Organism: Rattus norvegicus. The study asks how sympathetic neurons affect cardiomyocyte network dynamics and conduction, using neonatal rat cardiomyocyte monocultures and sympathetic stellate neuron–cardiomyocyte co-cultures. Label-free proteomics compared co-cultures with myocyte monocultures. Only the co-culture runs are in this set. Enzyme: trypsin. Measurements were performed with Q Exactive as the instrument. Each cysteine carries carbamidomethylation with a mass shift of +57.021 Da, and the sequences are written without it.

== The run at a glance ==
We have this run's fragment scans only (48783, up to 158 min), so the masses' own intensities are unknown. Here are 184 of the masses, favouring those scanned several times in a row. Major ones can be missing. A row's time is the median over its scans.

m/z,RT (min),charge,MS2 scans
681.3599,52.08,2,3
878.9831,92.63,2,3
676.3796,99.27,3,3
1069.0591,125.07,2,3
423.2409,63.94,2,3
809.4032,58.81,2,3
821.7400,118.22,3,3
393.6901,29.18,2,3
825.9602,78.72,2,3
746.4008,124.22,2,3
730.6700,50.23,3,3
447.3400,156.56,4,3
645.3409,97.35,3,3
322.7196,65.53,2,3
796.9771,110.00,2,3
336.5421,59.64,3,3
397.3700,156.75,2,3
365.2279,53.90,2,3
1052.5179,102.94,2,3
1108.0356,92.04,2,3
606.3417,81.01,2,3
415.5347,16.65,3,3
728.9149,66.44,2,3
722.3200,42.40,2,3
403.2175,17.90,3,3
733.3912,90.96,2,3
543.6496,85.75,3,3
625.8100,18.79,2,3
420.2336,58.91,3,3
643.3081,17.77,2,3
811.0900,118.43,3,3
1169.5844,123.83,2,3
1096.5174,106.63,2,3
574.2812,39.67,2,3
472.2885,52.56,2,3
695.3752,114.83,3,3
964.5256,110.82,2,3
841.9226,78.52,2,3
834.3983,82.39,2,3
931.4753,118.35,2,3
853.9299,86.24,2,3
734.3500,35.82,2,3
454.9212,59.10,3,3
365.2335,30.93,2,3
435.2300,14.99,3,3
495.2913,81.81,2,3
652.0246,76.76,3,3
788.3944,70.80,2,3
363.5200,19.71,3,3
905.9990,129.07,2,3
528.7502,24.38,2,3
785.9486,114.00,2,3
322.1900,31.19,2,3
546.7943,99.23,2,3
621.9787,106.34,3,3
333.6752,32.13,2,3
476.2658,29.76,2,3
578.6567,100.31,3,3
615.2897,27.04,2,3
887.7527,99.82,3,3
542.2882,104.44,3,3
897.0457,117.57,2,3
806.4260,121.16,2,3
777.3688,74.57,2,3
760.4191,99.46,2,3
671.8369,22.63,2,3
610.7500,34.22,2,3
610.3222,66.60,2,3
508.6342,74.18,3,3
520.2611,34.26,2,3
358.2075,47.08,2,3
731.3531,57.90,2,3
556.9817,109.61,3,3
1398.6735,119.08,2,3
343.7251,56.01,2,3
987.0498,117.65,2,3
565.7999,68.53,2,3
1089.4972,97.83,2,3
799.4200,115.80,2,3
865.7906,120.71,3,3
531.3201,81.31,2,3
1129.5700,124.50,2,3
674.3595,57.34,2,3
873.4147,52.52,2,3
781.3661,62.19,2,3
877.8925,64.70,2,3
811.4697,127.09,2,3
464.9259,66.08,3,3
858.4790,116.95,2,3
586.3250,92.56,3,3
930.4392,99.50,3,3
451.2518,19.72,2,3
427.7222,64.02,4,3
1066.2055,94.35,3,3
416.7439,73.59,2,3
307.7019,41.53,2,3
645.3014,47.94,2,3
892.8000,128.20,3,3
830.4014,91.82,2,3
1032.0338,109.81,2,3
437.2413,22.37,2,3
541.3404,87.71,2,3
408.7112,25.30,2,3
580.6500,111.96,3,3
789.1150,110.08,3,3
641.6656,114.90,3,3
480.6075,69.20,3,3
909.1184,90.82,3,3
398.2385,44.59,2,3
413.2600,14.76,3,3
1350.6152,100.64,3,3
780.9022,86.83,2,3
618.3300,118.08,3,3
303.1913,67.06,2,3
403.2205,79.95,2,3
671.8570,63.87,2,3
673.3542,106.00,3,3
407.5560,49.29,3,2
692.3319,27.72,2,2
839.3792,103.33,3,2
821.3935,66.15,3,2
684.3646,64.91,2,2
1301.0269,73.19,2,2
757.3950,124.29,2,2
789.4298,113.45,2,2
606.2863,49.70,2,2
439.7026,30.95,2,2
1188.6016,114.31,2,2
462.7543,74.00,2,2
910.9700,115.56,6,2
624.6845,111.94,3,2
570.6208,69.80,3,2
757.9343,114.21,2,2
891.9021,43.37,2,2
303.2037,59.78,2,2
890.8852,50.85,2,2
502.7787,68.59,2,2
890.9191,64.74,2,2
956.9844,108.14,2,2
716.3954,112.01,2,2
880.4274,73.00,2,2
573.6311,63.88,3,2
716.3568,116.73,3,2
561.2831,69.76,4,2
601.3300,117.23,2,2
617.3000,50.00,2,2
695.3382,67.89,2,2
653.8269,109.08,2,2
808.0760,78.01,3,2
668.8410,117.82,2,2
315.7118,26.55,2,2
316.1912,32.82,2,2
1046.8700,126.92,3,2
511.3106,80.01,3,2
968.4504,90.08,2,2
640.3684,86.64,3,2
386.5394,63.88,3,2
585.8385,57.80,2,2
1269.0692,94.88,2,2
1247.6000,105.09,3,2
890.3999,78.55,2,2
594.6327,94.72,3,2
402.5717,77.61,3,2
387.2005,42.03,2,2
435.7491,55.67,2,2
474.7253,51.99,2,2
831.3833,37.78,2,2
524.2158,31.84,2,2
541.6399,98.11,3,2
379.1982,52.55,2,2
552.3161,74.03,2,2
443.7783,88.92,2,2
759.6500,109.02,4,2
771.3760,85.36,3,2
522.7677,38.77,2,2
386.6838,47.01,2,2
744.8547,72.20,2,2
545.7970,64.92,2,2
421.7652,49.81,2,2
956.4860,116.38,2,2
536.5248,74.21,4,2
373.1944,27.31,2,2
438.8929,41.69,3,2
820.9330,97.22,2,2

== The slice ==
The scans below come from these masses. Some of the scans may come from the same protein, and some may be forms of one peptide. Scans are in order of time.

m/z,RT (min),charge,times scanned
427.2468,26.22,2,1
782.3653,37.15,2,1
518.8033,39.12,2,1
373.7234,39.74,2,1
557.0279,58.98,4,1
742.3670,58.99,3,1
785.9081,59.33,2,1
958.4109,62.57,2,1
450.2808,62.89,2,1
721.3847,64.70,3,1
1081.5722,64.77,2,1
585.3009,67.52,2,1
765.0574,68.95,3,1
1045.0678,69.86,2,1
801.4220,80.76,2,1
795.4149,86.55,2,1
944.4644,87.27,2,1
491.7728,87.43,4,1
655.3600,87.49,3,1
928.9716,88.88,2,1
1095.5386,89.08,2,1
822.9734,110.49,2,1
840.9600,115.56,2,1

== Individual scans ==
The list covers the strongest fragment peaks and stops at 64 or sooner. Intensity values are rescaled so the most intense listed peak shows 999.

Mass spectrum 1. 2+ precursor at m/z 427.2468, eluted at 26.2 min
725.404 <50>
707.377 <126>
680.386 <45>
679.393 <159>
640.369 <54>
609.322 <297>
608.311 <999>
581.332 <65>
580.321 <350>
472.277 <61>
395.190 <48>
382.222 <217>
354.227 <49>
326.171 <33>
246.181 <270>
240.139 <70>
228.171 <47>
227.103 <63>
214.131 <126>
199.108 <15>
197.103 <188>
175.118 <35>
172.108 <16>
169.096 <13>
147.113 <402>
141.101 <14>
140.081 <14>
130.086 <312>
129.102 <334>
Sequence: GRPAPEVK
Conf.: 0.99
Assignments:
| m/z | ion |
|---|---|
| 129.102 | y1-H2O |
| 130.086 | y1-NH3 |
| 141.101 | internal PA-CO |
| 147.113 | y1 |
| 169.096 | internal PA |
| 197.103 | b2-NH3 |
| 199.108 | internal PE-CO |
| 214.131 | b2 |
| 227.103 | internal PE |
| 228.171 | y2-H2O |
| 240.139 | b5^2 |
| 246.181 | y2 |
| 326.171 | internal PEV |
| 354.227 | a4 |
| 382.222 | b4 |
| 395.190 | internal PAPE |
| 472.277 | y4 |
| 580.321 | a6 |
| 608.311 | b6 |
| 640.369 | y6 |
| 679.393 | a7 |
| 707.377 | b7 |

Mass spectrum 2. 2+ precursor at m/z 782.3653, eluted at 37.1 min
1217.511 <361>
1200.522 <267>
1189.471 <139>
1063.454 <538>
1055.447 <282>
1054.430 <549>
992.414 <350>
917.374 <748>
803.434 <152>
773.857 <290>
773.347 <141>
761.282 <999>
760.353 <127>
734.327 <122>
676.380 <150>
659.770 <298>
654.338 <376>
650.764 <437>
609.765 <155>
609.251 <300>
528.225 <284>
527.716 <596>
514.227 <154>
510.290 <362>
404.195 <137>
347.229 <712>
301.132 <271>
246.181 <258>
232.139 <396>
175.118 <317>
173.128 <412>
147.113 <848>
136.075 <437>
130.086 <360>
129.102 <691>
Sequence: EACREDVGHYTVK
Conf.: 0.99
Assignments:
| m/z | ion |
|---|---|
| 129.102 | y1-H2O |
| 130.086 | y1-NH3 |
| 136.075 | imm. Y |
| 147.113 | y1 |
| 246.181 | y2 |
| 347.229 | y3 |
| 510.290 | y4 |
| 527.716 | b9^2 |
| 609.251 | b10^2 |
| 650.764 | b11-H2O^2 |
| 659.770 | b11^2 |
| 761.282 | b6 |
| 773.347 | precursor-H2O^2 |
| 773.857 | precursor-NH3^2 |
| 803.434 | y7 |
| 917.374 | b8 |
| 1054.430 | b9 |
| 1217.511 | b10 |

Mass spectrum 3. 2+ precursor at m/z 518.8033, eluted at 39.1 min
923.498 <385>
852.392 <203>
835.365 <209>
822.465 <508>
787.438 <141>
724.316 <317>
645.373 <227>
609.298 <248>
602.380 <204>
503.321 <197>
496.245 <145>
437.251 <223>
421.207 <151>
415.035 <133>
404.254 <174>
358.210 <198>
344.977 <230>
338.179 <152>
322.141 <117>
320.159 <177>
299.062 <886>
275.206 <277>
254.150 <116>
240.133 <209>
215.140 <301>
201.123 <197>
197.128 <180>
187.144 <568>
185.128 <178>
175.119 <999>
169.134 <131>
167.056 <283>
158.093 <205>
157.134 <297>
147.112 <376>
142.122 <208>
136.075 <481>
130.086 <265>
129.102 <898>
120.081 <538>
Sequence: ITGYVVEKK
Conf.: 0.99
Assignments:
| m/z | ion |
|---|---|
| 129.102 | y1-H2O |
| 130.086 | y1-NH3 |
| 136.075 | imm. Y |
| 147.112 | y1 |
| 187.144 | a2 |
| 197.128 | b2-H2O |
| 215.140 | b2 |
| 254.150 | b3-H2O |
| 275.206 | y2 |
| 320.159 | internal GYV |
| 404.254 | y3 |
| 421.207 | internal TGYV |
| 503.321 | y4 |
| 602.380 | y5 |
| 822.465 | y7 |
| 923.498 | y8 |

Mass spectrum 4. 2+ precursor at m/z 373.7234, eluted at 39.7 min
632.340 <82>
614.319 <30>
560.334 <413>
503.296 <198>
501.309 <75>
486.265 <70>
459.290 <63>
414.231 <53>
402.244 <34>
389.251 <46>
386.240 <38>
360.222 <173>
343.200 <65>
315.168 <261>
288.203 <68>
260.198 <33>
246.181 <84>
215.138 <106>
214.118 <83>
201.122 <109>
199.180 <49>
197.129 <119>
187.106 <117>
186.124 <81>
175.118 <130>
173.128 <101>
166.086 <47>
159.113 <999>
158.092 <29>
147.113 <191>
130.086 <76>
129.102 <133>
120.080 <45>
Sequence: SVTVNVK
Conf.: 0.99
Assignments:
| m/z | ion |
|---|---|
| 129.102 | y1-H2O |
| 130.086 | y1-NH3 |
| 147.113 | y1 |
| 159.113 | a2 |
| 173.128 | internal VT-CO |
| 186.124 | internal VN-CO |
| 187.106 | b2 |
| 201.122 | internal VT |
| 214.118 | internal VN |
| 246.181 | y2 |
| 343.200 | y3-NH3 |
| 360.222 | y3 |
| 414.231 | internal VTVN |
| 459.290 | y4 |
| 560.334 | y5 |

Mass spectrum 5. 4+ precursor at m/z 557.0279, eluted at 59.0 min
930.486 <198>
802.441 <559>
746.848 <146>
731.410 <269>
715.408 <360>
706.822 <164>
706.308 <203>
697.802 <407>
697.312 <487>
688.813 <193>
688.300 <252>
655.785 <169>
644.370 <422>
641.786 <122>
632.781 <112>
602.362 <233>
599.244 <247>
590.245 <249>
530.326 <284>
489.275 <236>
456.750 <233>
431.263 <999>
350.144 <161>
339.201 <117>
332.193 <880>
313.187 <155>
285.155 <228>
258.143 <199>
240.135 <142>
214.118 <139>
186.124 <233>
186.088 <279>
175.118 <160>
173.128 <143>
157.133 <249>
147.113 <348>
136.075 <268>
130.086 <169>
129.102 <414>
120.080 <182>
Sequence: ETHKDDGGHYGITVANVVGQK
Conf.: 0.90
Assignments:
| m/z | ion |
|---|---|
| 129.102 | y1-H2O |
| 130.086 | y1-NH3 |
| 136.075 | imm. Y |
| 147.113 | y1 |
| 186.088 | internal AN |
| 186.124 | internal NV-CO |
| 214.118 | internal NV |
| 258.143 | y2-NH3 |
| 285.155 | internal VAN |
| 313.187 | internal NVV |
| 332.193 | y3 |
| 350.144 | b3-H2O |
| 431.263 | y4 |
| 530.326 | y5 |
| 590.245 | b11-H2O^2 |
| 599.244 | b11^2 |
| 644.370 | y6 |
| 655.785 | b12^2 |
| 697.312 | b13-H2O^2 |
| 697.802 | b13-NH3^2 |
| 706.308 | b13^2 |
| 715.408 | y7 |
| 746.848 | b14-H2O^2 |

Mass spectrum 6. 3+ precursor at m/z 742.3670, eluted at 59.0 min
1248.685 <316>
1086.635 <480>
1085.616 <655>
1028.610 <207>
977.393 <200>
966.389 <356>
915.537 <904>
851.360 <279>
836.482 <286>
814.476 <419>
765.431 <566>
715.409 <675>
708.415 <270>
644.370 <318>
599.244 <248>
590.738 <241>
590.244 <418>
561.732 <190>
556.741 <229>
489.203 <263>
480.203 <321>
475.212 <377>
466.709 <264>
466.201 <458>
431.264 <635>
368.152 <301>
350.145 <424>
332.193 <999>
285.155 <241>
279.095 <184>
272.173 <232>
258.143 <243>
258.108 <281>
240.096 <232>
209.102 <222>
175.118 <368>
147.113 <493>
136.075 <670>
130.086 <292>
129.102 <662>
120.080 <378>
The same neutral mass as scan 5, in a different charge state and at about the same time. The peaks in common include that scan's b11^2, y1, y3, y4, y6 and y7.
Sequence: ETHKDDGGHYGITVANVVGQK
Conf.: 0.99
Assignments:
| m/z | ion |
|---|---|
| 129.102 | y1-H2O |
| 130.086 | y1-NH3 |
| 136.075 | imm. Y |
| 147.113 | y1 |
| 258.143 | y2-NH3 |
| 285.155 | internal VAN |
| 332.193 | y3 |
| 350.145 | b3-H2O |
| 368.152 | b3 |
| 431.264 | y4 |
| 480.203 | b9-H2O^2 |
| 489.203 | b9^2 |
| 561.732 | b10-H2O^2 |
| 590.244 | b11-H2O^2 |
| 590.738 | b11-NH3^2 |
| 599.244 | b11^2 |
| 644.370 | y6 |
| 715.409 | y7 |
| 814.476 | y8 |
| 915.537 | y9 |
| 977.393 | b9 |
| 1028.610 | y10 |
| 1085.616 | y11 |
| 1248.685 | y12 |

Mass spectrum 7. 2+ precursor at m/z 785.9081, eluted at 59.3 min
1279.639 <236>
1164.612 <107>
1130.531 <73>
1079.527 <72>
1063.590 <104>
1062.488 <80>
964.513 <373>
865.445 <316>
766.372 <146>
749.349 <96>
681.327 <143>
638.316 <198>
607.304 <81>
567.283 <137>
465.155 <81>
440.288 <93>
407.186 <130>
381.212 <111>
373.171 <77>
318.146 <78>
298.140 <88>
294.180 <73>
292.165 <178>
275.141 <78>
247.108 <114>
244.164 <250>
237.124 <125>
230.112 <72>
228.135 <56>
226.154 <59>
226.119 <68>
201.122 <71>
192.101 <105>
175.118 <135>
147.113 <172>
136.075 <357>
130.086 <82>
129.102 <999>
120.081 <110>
Sequence: YKDTVVVQAGESFK
Conf.: 0.99
Assignments:
| m/z | ion |
|---|---|
| 120.081 | imm. F |
| 129.102 | y1-H2O |
| 130.086 | y1-NH3 |
| 136.075 | imm. Y |
| 147.113 | y1 |
| 201.122 | internal TV |
| 228.135 | internal VQ |
| 275.141 | b2-NH3 |
| 292.165 | b2 |
| 294.180 | y2 |
| 381.212 | y3 |
| 407.186 | b3 |
| 567.283 | y5 |
| 607.304 | b5 |
| 638.316 | y6 |
| 749.349 | y7-NH3 |
| 766.372 | y7 |
| 865.445 | y8 |
| 964.513 | y9 |
| 1063.590 | y10 |
| 1164.612 | y11 |
| 1279.639 | y12 |

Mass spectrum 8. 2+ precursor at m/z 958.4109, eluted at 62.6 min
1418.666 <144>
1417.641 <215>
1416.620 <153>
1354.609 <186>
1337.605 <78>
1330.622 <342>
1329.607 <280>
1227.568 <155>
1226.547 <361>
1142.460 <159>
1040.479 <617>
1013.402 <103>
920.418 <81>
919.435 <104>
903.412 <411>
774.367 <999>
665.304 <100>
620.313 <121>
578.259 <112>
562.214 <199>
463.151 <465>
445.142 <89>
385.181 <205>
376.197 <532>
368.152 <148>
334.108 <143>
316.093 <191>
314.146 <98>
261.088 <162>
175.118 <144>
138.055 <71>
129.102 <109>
Sequence: DSMEVQWHEPVSDGGSR
Conf.: 0.99
Assignments:
| m/z | ion |
|---|---|
| 175.118 | y1 |
| 261.088 | internal ME |
| 316.093 | b3-H2O |
| 334.108 | b3 |
| 376.197 | y4 |
| 445.142 | b4-H2O |
| 463.151 | b4 |
| 562.214 | b5 |
| 578.259 | y6 |
| 774.367 | y8 |
| 903.412 | y9 |
| 1013.402 | b8 |
| 1040.479 | y10 |
| 1142.460 | b9 |
| 1226.547 | y11 |
| 1337.605 | y12-NH3 |
| 1354.609 | y12 |

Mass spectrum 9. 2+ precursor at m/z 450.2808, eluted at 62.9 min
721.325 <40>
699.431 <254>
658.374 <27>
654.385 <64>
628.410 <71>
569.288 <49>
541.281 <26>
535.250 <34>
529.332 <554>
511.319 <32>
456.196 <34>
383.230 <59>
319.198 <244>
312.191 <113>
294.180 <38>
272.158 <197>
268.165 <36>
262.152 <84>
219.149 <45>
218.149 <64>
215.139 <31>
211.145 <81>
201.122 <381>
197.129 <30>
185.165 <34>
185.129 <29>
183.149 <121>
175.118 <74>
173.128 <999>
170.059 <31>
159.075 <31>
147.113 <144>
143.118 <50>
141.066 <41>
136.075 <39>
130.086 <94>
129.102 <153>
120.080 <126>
Sequence: SLAVPITAK
Conf.: 0.99
Assignments:
| m/z | ion |
|---|---|
| 129.102 | y1-H2O |
| 130.086 | y1-NH3 |
| 147.113 | y1 |
| 173.128 | a2 |
| 183.149 | internal PI-CO |
| 185.129 | internal LA |
| 197.129 | internal VP |
| 201.122 | b2 |
| 211.145 | internal PI |
| 215.139 | internal IT |
| 218.149 | y2 |
| 268.165 | internal AVP |
| 272.158 | b3 |
| 294.180 | internal PIT-H2O |
| 312.191 | internal PIT |
| 319.198 | y3 |
| 383.230 | internal PITA |
| 511.319 | y5-H2O |
| 529.332 | y5 |
| 628.410 | y6 |
| 699.431 | y7 |

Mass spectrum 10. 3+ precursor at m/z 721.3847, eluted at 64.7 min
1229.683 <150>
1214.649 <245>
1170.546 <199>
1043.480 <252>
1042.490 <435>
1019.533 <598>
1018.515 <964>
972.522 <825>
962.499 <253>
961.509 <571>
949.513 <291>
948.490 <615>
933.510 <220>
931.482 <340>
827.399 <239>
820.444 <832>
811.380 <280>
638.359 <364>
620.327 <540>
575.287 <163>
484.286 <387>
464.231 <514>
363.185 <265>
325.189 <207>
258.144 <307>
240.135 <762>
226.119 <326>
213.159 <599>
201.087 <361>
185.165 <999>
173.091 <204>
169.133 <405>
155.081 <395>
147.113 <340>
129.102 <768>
Sequence: VLDRPGPPEGPVQVTGVTSEK
Conf.: 0.99
Assignments:
| m/z | ion |
|---|---|
| 129.102 | y1-H2O |
| 147.113 | y1 |
| 155.081 | internal PG |
| 173.091 | y3-H2O^2 |
| 185.165 | a2 |
| 213.159 | b2 |
| 258.144 | y2-H2O |
| 363.185 | y3 |
| 464.231 | y4 |
| 484.286 | b4 |
| 620.327 | y6 |
| 638.359 | b6 |
| 820.444 | y8 |
| 931.482 | y9-NH3 |
| 933.510 | a9 |
| 948.490 | y9 |
| 961.509 | b9 |
| 1018.515 | b10 |
| 1214.649 | b12 |

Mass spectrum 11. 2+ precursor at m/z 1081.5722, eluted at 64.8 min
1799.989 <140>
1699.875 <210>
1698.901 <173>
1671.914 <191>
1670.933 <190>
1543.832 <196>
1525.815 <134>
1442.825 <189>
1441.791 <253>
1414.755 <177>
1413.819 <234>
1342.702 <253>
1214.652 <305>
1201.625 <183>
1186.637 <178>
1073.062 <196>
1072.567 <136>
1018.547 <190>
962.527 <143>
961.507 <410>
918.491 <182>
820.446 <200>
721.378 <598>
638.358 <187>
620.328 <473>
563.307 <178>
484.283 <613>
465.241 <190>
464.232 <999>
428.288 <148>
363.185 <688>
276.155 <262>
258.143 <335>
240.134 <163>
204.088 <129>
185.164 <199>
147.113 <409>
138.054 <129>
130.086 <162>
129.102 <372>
Same neutral mass as scan 10, in a different charge state and at about the same time. Shared peaks include scan 10's b6, b9, b12, y1, y3, y4, y6 and y8.
Sequence: VLDRPGPPEGPVQVTGVTSEK
Conf.: 0.99
Assignments:
| m/z | ion |
|---|---|
| 129.102 | y1-H2O |
| 130.086 | y1-NH3 |
| 147.113 | y1 |
| 185.164 | a2 |
| 258.143 | y2-H2O |
| 276.155 | y2 |
| 363.185 | y3 |
| 464.232 | y4 |
| 484.283 | b4 |
| 563.307 | y5 |
| 620.328 | y6 |
| 638.358 | b6 |
| 721.378 | y7 |
| 820.446 | y8 |
| 961.507 | b9 |
| 1018.547 | b10 |
| 1072.567 | precursor-H2O^2 |
| 1073.062 | precursor-NH3^2 |
| 1201.625 | y12 |
| 1214.652 | b12 |
| 1342.702 | b13 |
| 1441.791 | b14 |
| 1525.815 | b15-NH3 |
| 1698.901 | b17 |
| 1799.989 | b18 |

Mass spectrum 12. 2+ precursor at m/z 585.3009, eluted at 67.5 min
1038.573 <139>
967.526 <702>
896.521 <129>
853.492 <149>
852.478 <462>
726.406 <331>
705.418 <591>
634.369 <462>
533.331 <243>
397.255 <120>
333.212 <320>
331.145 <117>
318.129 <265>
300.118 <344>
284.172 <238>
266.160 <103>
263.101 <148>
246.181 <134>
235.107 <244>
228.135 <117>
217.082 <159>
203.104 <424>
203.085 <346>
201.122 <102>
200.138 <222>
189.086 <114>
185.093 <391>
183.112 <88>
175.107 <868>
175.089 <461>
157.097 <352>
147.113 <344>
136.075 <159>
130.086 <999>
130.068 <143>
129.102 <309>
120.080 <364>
Sequence: TTDFATSLSVK
Conf.: 0.90
Assignments:
| m/z | ion |
|---|---|
| 120.080 | imm. F |
| 129.102 | y1-H2O |
| 130.086 | y1-NH3 |
| 147.113 | y1 |
| 175.107 | a2 |
| 183.112 | internal SL-H2O |
| 185.093 | b2-H2O |
| 189.086 | internal TS |
| 201.122 | internal SL |
| 203.104 | b2 |
| 217.082 | internal TD |
| 235.107 | internal DF-CO |
| 246.181 | y2 |
| 263.101 | internal DF |
| 300.118 | b3-H2O |
| 318.129 | b3 |
| 333.212 | y3 |
| 533.331 | y5 |
| 634.369 | y6 |
| 705.418 | y7 |
| 852.478 | y8 |
| 967.526 | y9 |

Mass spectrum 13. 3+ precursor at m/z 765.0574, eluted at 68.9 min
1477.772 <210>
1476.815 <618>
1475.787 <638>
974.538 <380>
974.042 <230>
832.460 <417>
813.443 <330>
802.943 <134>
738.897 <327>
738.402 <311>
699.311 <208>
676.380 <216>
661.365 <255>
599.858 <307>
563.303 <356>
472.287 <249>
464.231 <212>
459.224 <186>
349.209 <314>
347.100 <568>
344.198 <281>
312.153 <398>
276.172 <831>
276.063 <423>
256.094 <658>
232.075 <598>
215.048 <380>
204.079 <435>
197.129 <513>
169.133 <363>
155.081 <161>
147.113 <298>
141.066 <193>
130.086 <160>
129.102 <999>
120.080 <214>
Sequence: ACDPVFKPGPPTNVHIVDTTK
Conf.: 0.99
Assignments:
| m/z | ion |
|---|---|
| 120.080 | imm. F |
| 129.102 | y1-H2O |
| 130.086 | y1-NH3 |
| 147.113 | y1 |
| 204.079 | a2 |
| 232.075 | b2 |
| 312.153 | internal DPV |
| 344.198 | internal PVF |
| 347.100 | b3 |
| 349.209 | y3 |
| 459.224 | internal DPVF |
| 464.231 | y4 |
| 563.303 | y5 |
| 661.365 | y12^2 |
| 676.380 | y6 |
| 738.402 | y14^2 |
| 738.897 | y14^2 iso1 |
| 813.443 | y7 |
| 974.042 | y18^2 |
| 974.538 | y18^2 iso1 |
| 1475.787 | y14 |

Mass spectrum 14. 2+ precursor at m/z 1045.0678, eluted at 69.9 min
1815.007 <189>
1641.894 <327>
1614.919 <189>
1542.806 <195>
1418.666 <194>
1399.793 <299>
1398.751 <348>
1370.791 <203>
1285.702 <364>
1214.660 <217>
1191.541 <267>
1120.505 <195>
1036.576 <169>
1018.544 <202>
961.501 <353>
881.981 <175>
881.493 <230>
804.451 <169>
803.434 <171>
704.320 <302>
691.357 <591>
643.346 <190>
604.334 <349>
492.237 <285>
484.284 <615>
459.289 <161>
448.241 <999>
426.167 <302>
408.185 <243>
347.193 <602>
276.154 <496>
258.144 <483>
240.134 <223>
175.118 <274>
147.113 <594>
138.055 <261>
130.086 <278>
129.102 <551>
Sequence: VLDRPGPPEGPVAISGVTAEK
Conf.: 0.99
Assignments:
| m/z | ion |
|---|---|
| 129.102 | y1-H2O |
| 130.086 | y1-NH3 |
| 147.113 | y1 |
| 258.144 | y2-H2O |
| 276.154 | y2 |
| 347.193 | y3 |
| 448.241 | y4 |
| 484.284 | b4 |
| 604.334 | y6 |
| 643.346 | b13^2 |
| 691.357 | y7 |
| 803.434 | y17^2 |
| 804.451 | y8 |
| 881.493 | y18^2 |
| 961.501 | b9 |
| 1018.544 | b10 |
| 1214.660 | b12 |
| 1285.702 | b13 |
| 1398.751 | b14 |
| 1542.806 | b16 |
| 1641.894 | b17 |

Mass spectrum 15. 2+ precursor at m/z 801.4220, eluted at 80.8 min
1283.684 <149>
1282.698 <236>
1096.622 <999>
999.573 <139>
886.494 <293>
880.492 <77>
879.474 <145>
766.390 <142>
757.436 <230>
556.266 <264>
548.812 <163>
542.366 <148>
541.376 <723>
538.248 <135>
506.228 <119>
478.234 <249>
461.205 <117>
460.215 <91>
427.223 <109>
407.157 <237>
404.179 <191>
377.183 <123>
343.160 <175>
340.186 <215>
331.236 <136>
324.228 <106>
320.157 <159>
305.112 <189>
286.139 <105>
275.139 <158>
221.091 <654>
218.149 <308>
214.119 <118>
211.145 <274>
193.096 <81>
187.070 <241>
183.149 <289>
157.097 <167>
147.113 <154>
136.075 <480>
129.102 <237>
Sequence: YGVGEPLESEPLIAK
Conf.: 0.99
Assignments:
| m/z | ion |
|---|---|
| 129.102 | y1-H2O |
| 136.075 | imm. Y |
| 147.113 | y1 |
| 157.097 | internal GV |
| 183.149 | internal PL-CO |
| 187.070 | internal GE |
| 193.096 | a2 |
| 211.145 | internal PL |
| 214.119 | internal GVG |
| 218.149 | y2 |
| 221.091 | b2 |
| 286.139 | internal VGE |
| 320.157 | b3 |
| 324.228 | internal PLI |
| 331.236 | y3 |
| 340.186 | internal EPL |
| 343.160 | internal GVGE |
| 377.183 | b4 |
| 506.228 | b5 |
| 541.376 | y5 |
| 548.812 | y10^2 |
| 757.436 | y7 |
| 886.494 | y8 |
| 999.573 | y9 |
| 1096.622 | y10 |
| 1282.698 | y12 |

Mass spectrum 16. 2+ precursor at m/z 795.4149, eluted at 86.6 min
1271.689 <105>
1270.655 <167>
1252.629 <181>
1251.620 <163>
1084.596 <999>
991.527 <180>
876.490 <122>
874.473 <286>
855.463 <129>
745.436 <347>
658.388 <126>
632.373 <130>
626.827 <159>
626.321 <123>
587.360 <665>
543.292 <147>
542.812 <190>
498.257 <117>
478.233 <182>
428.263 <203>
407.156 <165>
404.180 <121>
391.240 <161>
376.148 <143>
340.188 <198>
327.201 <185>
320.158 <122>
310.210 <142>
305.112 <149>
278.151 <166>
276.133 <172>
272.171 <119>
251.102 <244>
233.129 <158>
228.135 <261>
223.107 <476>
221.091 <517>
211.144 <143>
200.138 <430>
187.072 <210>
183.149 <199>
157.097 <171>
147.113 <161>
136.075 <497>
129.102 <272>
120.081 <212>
Sequence: YGVGEPLESAPVLMK
Conf.: 0.99
Assignments:
| m/z | ion |
|---|---|
| 129.102 | y1-H2O |
| 136.075 | imm. Y |
| 147.113 | y1 |
| 157.097 | internal GV |
| 183.149 | internal PL-CO |
| 187.072 | internal GE |
| 211.144 | internal PL |
| 221.091 | b2 |
| 278.151 | y2 |
| 310.210 | internal PVL |
| 320.158 | b3 |
| 340.188 | internal EPL |
| 391.240 | y3 |
| 498.257 | internal PLESA |
| 542.812 | y10^2 |
| 587.360 | y5 |
| 626.827 | y12-H2O^2 |
| 658.388 | y6 |
| 745.436 | y7 |
| 874.473 | y8 |
| 1084.596 | y10 |
| 1270.655 | y12 |

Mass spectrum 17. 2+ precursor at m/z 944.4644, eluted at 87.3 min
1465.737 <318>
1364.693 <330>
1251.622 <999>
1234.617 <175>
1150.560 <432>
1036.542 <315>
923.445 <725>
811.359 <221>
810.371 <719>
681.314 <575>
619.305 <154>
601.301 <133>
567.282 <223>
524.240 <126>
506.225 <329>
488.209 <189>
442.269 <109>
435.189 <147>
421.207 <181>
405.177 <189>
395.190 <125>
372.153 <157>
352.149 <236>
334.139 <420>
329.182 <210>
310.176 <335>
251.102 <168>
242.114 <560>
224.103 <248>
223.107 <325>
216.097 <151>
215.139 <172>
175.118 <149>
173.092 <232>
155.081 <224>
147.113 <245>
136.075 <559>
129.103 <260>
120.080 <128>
Sequence: ATSYTITNLIENQEYK
Conf.: 0.99
Assignments:
| m/z | ion |
|---|---|
| 129.103 | y1-H2O |
| 136.075 | imm. Y |
| 147.113 | y1 |
| 155.081 | b2-H2O |
| 173.092 | b2 |
| 215.139 | internal TI |
| 216.097 | internal TN |
| 223.107 | internal SY-CO |
| 242.114 | b3-H2O |
| 251.102 | internal SY |
| 310.176 | y2 |
| 329.182 | internal ITN |
| 334.139 | internal TSY-H2O |
| 352.149 | internal TSY |
| 372.153 | internal ENQ |
| 405.177 | b4-H2O |
| 421.207 | y3-H2O |
| 442.269 | internal ITNL |
| 506.225 | b5-H2O |
| 524.240 | b5 |
| 567.282 | y4 |
| 619.305 | b6-H2O |
| 681.314 | y5 |
| 810.371 | y6 |
| 923.445 | y7 |
| 1036.542 | y8 |
| 1150.560 | y9 |
| 1234.617 | y10-NH3 |
| 1251.622 | y10 |
| 1364.693 | y11 |
| 1465.737 | y12 |

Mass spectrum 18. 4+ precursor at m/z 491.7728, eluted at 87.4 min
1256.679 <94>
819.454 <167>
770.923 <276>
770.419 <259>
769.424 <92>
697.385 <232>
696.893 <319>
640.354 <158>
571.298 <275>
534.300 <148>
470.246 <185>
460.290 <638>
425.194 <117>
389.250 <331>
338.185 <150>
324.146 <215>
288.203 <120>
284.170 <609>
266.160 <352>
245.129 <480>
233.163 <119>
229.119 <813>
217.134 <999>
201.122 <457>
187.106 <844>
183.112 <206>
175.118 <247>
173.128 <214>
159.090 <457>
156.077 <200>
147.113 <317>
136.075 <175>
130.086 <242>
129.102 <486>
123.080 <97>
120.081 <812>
Sequence: IDVPFIGRPTPTVTWHK
Conf.: 0.99
Assignments:
| m/z | ion |
|---|---|
| 120.081 | imm. F |
| 129.102 | y1-H2O |
| 130.086 | y1-NH3 |
| 147.113 | y1 |
| 159.090 | imm. W |
| 201.122 | a2 |
| 217.134 | internal PF-CO |
| 229.119 | b2 |
| 245.129 | internal PF |
| 266.160 | y2-H2O |
| 284.170 | y2 |
| 324.146 | internal WH |
| 425.194 | internal TWH |
| 470.246 | y3 |
| 571.298 | y4 |
| 640.354 | y11^2 |
| 696.893 | y12^2 |
| 697.385 | b13^2 |
| 770.419 | y13^2 |
| 770.923 | y13^2 iso1 |

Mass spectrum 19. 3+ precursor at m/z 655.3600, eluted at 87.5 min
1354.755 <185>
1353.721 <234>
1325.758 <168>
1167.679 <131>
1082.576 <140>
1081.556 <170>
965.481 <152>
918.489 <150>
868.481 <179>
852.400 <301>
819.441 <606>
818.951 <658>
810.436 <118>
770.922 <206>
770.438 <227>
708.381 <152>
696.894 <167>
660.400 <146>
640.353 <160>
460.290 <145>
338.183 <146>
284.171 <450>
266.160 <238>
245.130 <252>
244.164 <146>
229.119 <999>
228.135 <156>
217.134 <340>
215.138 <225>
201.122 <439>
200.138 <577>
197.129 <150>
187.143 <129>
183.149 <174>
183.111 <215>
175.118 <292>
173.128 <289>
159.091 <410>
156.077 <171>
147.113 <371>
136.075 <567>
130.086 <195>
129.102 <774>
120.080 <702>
Same neutral mass as scan 18, in a different charge state and at about the same time. The peaks in common include that scan's b2, y1, y2, y11^2 and y12^2.
Sequence: IDVPFIGRPTPTVTWHK
Conf.: 0.99
Assignments:
| m/z | ion |
|---|---|
| 120.080 | imm. F |
| 129.102 | y1-H2O |
| 130.086 | y1-NH3 |
| 147.113 | y1 |
| 159.091 | imm. W |
| 201.122 | a2 |
| 229.119 | b2 |
| 266.160 | y2-H2O |
| 284.171 | y2 |
| 640.353 | y11^2 |
| 696.894 | y12^2 |
| 770.438 | y13^2 |
| 810.436 | y14-NH3^2 |
| 818.951 | y14^2 |
| 868.481 | y7 |

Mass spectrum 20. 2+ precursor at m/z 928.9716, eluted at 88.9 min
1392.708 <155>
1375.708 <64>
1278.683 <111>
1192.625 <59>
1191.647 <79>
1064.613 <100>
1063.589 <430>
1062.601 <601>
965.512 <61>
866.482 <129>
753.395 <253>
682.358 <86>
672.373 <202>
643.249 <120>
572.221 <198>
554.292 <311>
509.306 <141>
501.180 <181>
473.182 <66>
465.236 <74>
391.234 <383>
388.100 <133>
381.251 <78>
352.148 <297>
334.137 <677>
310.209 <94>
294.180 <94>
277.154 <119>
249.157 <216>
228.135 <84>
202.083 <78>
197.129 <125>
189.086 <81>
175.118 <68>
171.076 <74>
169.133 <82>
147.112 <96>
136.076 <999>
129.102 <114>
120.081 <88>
Sequence: STYLNSEPVIAQYPFK
Conf.: 0.99
Assignments:
| m/z | ion |
|---|---|
| 120.081 | imm. F |
| 129.102 | y1-H2O |
| 136.076 | imm. Y |
| 147.112 | y1 |
| 169.133 | internal PV-CO |
| 171.076 | b2-H2O |
| 189.086 | b2 |
| 197.129 | internal PV |
| 202.083 | internal NS |
| 228.135 | internal LN |
| 277.154 | y2-NH3 |
| 294.180 | y2 |
| 334.137 | b3-H2O |
| 352.148 | b3 |
| 381.251 | internal PVIA |
| 391.234 | y3 |
| 465.236 | b4 |
| 509.306 | internal PVIAQ |
| 554.292 | y4 |
| 672.373 | internal PVIAQY |
| 682.358 | y5 |
| 753.395 | y6 |
| 866.482 | y7 |
| 1062.601 | y9 |
| 1191.647 | y10 |
| 1278.683 | y11 |
| 1375.708 | y12-NH3 |
| 1392.708 | y12 |

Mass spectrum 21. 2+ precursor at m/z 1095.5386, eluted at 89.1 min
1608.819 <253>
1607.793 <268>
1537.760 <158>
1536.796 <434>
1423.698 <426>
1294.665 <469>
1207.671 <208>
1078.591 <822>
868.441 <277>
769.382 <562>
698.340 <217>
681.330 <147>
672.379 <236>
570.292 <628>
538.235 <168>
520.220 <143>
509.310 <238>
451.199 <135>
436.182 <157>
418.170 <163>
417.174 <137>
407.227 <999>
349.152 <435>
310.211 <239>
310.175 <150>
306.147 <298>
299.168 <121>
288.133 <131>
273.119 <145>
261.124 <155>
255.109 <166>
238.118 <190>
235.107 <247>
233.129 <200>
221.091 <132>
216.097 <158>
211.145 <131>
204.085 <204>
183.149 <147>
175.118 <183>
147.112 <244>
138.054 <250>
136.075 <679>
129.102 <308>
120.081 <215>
Sequence: YGQSFALESEPIVAQYPYK
Conf.: 0.99
Assignments:
| m/z | ion |
|---|---|
| 120.081 | imm. F |
| 129.102 | y1-H2O |
| 136.075 | imm. Y |
| 147.112 | y1 |
| 183.149 | internal PI-CO |
| 211.145 | internal PI |
| 216.097 | internal QS |
| 221.091 | b2 |
| 233.129 | internal YP-CO |
| 235.107 | internal SF |
| 255.109 | internal GQS-H2O |
| 261.124 | internal YP |
| 273.119 | internal GQS |
| 288.133 | internal SFA-H2O |
| 299.168 | internal VAQ |
| 306.147 | internal SFA |
| 310.175 | y2 |
| 310.211 | internal PIV |
| 349.152 | b3 |
| 407.227 | y3 |
| 418.170 | b4-H2O |
| 436.182 | b4 |
| 509.310 | internal PIVAQ |
| 570.292 | y4 |
| 681.330 | y5-NH3 |
| 698.340 | y5 |
| 769.382 | y6 |
| 868.441 | y7 |
| 1078.591 | y9 |
| 1294.665 | y11 |
| 1423.698 | y12 |
| 1536.796 | y13 |

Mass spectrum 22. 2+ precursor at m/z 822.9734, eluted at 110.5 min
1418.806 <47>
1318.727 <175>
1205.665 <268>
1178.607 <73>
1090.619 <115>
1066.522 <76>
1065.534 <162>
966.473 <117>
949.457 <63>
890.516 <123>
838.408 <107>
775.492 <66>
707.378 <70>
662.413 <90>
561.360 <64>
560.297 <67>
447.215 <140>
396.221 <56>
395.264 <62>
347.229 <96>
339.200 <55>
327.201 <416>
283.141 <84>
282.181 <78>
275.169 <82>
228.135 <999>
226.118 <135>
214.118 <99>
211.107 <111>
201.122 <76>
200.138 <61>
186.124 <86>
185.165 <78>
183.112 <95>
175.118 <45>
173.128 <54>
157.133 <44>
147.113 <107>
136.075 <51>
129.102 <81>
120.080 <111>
Sequence: INVIDSLDLTTLSIK
Conf.: 0.99
Assignments:
| m/z | ion |
|---|---|
| 129.102 | y1-H2O |
| 147.113 | y1 |
| 173.128 | internal SL-CO |
| 183.112 | internal SL-H2O |
| 186.124 | internal NV-CO |
| 200.138 | a2 |
| 201.122 | internal SL |
| 211.107 | b2-NH3 |
| 214.118 | internal NV |
| 228.135 | b2 |
| 327.201 | b3 |
| 347.229 | y3 |
| 561.360 | y5 |
| 662.413 | y6 |
| 775.492 | y7 |
| 890.516 | y8 |
| 1090.619 | y10 |
| 1205.665 | y11 |
| 1318.727 | y12 |

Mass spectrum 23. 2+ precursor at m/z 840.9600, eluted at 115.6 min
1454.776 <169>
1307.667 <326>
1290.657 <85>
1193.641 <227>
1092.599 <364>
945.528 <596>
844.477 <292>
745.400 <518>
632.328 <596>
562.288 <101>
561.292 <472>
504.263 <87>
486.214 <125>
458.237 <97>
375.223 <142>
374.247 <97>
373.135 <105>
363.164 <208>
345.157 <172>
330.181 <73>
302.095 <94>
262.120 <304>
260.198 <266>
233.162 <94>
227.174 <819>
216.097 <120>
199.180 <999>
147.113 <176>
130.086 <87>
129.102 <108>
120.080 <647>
Sequence: LLFNTFTVLAGEDLK
Conf.: 0.99
Assignments:
| m/z | ion |
|---|---|
| 120.080 | imm. F |
| 129.102 | y1-H2O |
| 130.086 | y1-NH3 |
| 147.113 | y1 |
| 199.180 | a2 |
| 216.097 | internal NT |
| 227.174 | b2 |
| 260.198 | y2 |
| 262.120 | internal FN |
| 345.157 | internal FNT-H2O |
| 363.164 | internal FNT |
| 373.135 | internal AGED |
| 374.247 | b3 |
| 375.223 | y3 |
| 504.263 | y4 |
| 561.292 | y5 |
| 632.328 | y6 |
| 745.400 | y7 |
| 844.477 | y8 |
| 945.528 | y9 |
| 1092.599 | y10 |
| 1193.641 | y11 |
| 1290.657 | y12-NH3 |
| 1307.667 | y12 |
| 1454.776 | y13 |

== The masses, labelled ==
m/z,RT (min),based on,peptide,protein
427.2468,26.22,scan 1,GRPAPEVK,Ttn
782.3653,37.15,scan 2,EACREDVGHYTVK,Ttn
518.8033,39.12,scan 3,ITGYVVEKK,Ttn
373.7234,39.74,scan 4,SVTVNVK,Ttn
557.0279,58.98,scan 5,ETHKDDGGHYGITVANVVGQK,Ttn
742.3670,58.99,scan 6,ETHKDDGGHYGITVANVVGQK,Ttn
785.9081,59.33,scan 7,YKDTVVVQAGESFK,Ttn
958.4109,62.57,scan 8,DSMEVQWHEPVSDGGSR,Ttn
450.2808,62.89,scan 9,SLAVPITAK,Ttn
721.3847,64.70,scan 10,VLDRPGPPEGPVQVTGVTSEK,Ttn
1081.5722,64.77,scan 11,VLDRPGPPEGPVQVTGVTSEK,Ttn
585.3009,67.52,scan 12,TTDFATSLSVK,Ttn
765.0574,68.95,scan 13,ACDPVFKPGPPTNVHIVDTTK,Ttn
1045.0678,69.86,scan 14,VLDRPGPPEGPVAISGVTAEK,Ttn
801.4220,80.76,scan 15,YGVGEPLESEPLIAK,Ttn
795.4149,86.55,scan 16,YGVGEPLESAPVLMK,Ttn
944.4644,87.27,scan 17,ATSYTITNLIENQEYK,Ttn
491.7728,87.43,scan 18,IDVPFIGRPTPTVTWHK,Ttn
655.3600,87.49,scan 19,IDVPFIGRPTPTVTWHK,Ttn
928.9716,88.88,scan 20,STYLNSEPVIAQYPFK,Ttn
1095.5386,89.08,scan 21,YGQSFALESEPIVAQYPYK,Ttn
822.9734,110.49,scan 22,INVIDSLDLTTLSIK,Ttn
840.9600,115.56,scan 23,LLFNTFTVLAGEDLK,Ttn

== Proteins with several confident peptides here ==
- Scans 1, 2, 3, 4, 5, 6, 7, 8, 9, 10, 11, 12, 13, 14, 15, 16, 17, 18, 19, 20, 21, 22 and 23: 20 peptides of Titin (Ttn, A0A8I5ZUN3). These scans cover residues 22138-22153, 22211-22218, 22477-22508, 22534-22546, 22649-22664, 22680-22696, 22795-22803, 22874-22887, 22919-22929, 22951-22978, 23042-23056, 23541-23549, 23601-23636, 23728-23746, 24040-24060, 24124-24138 and 24238-24258 of its 33800 residues.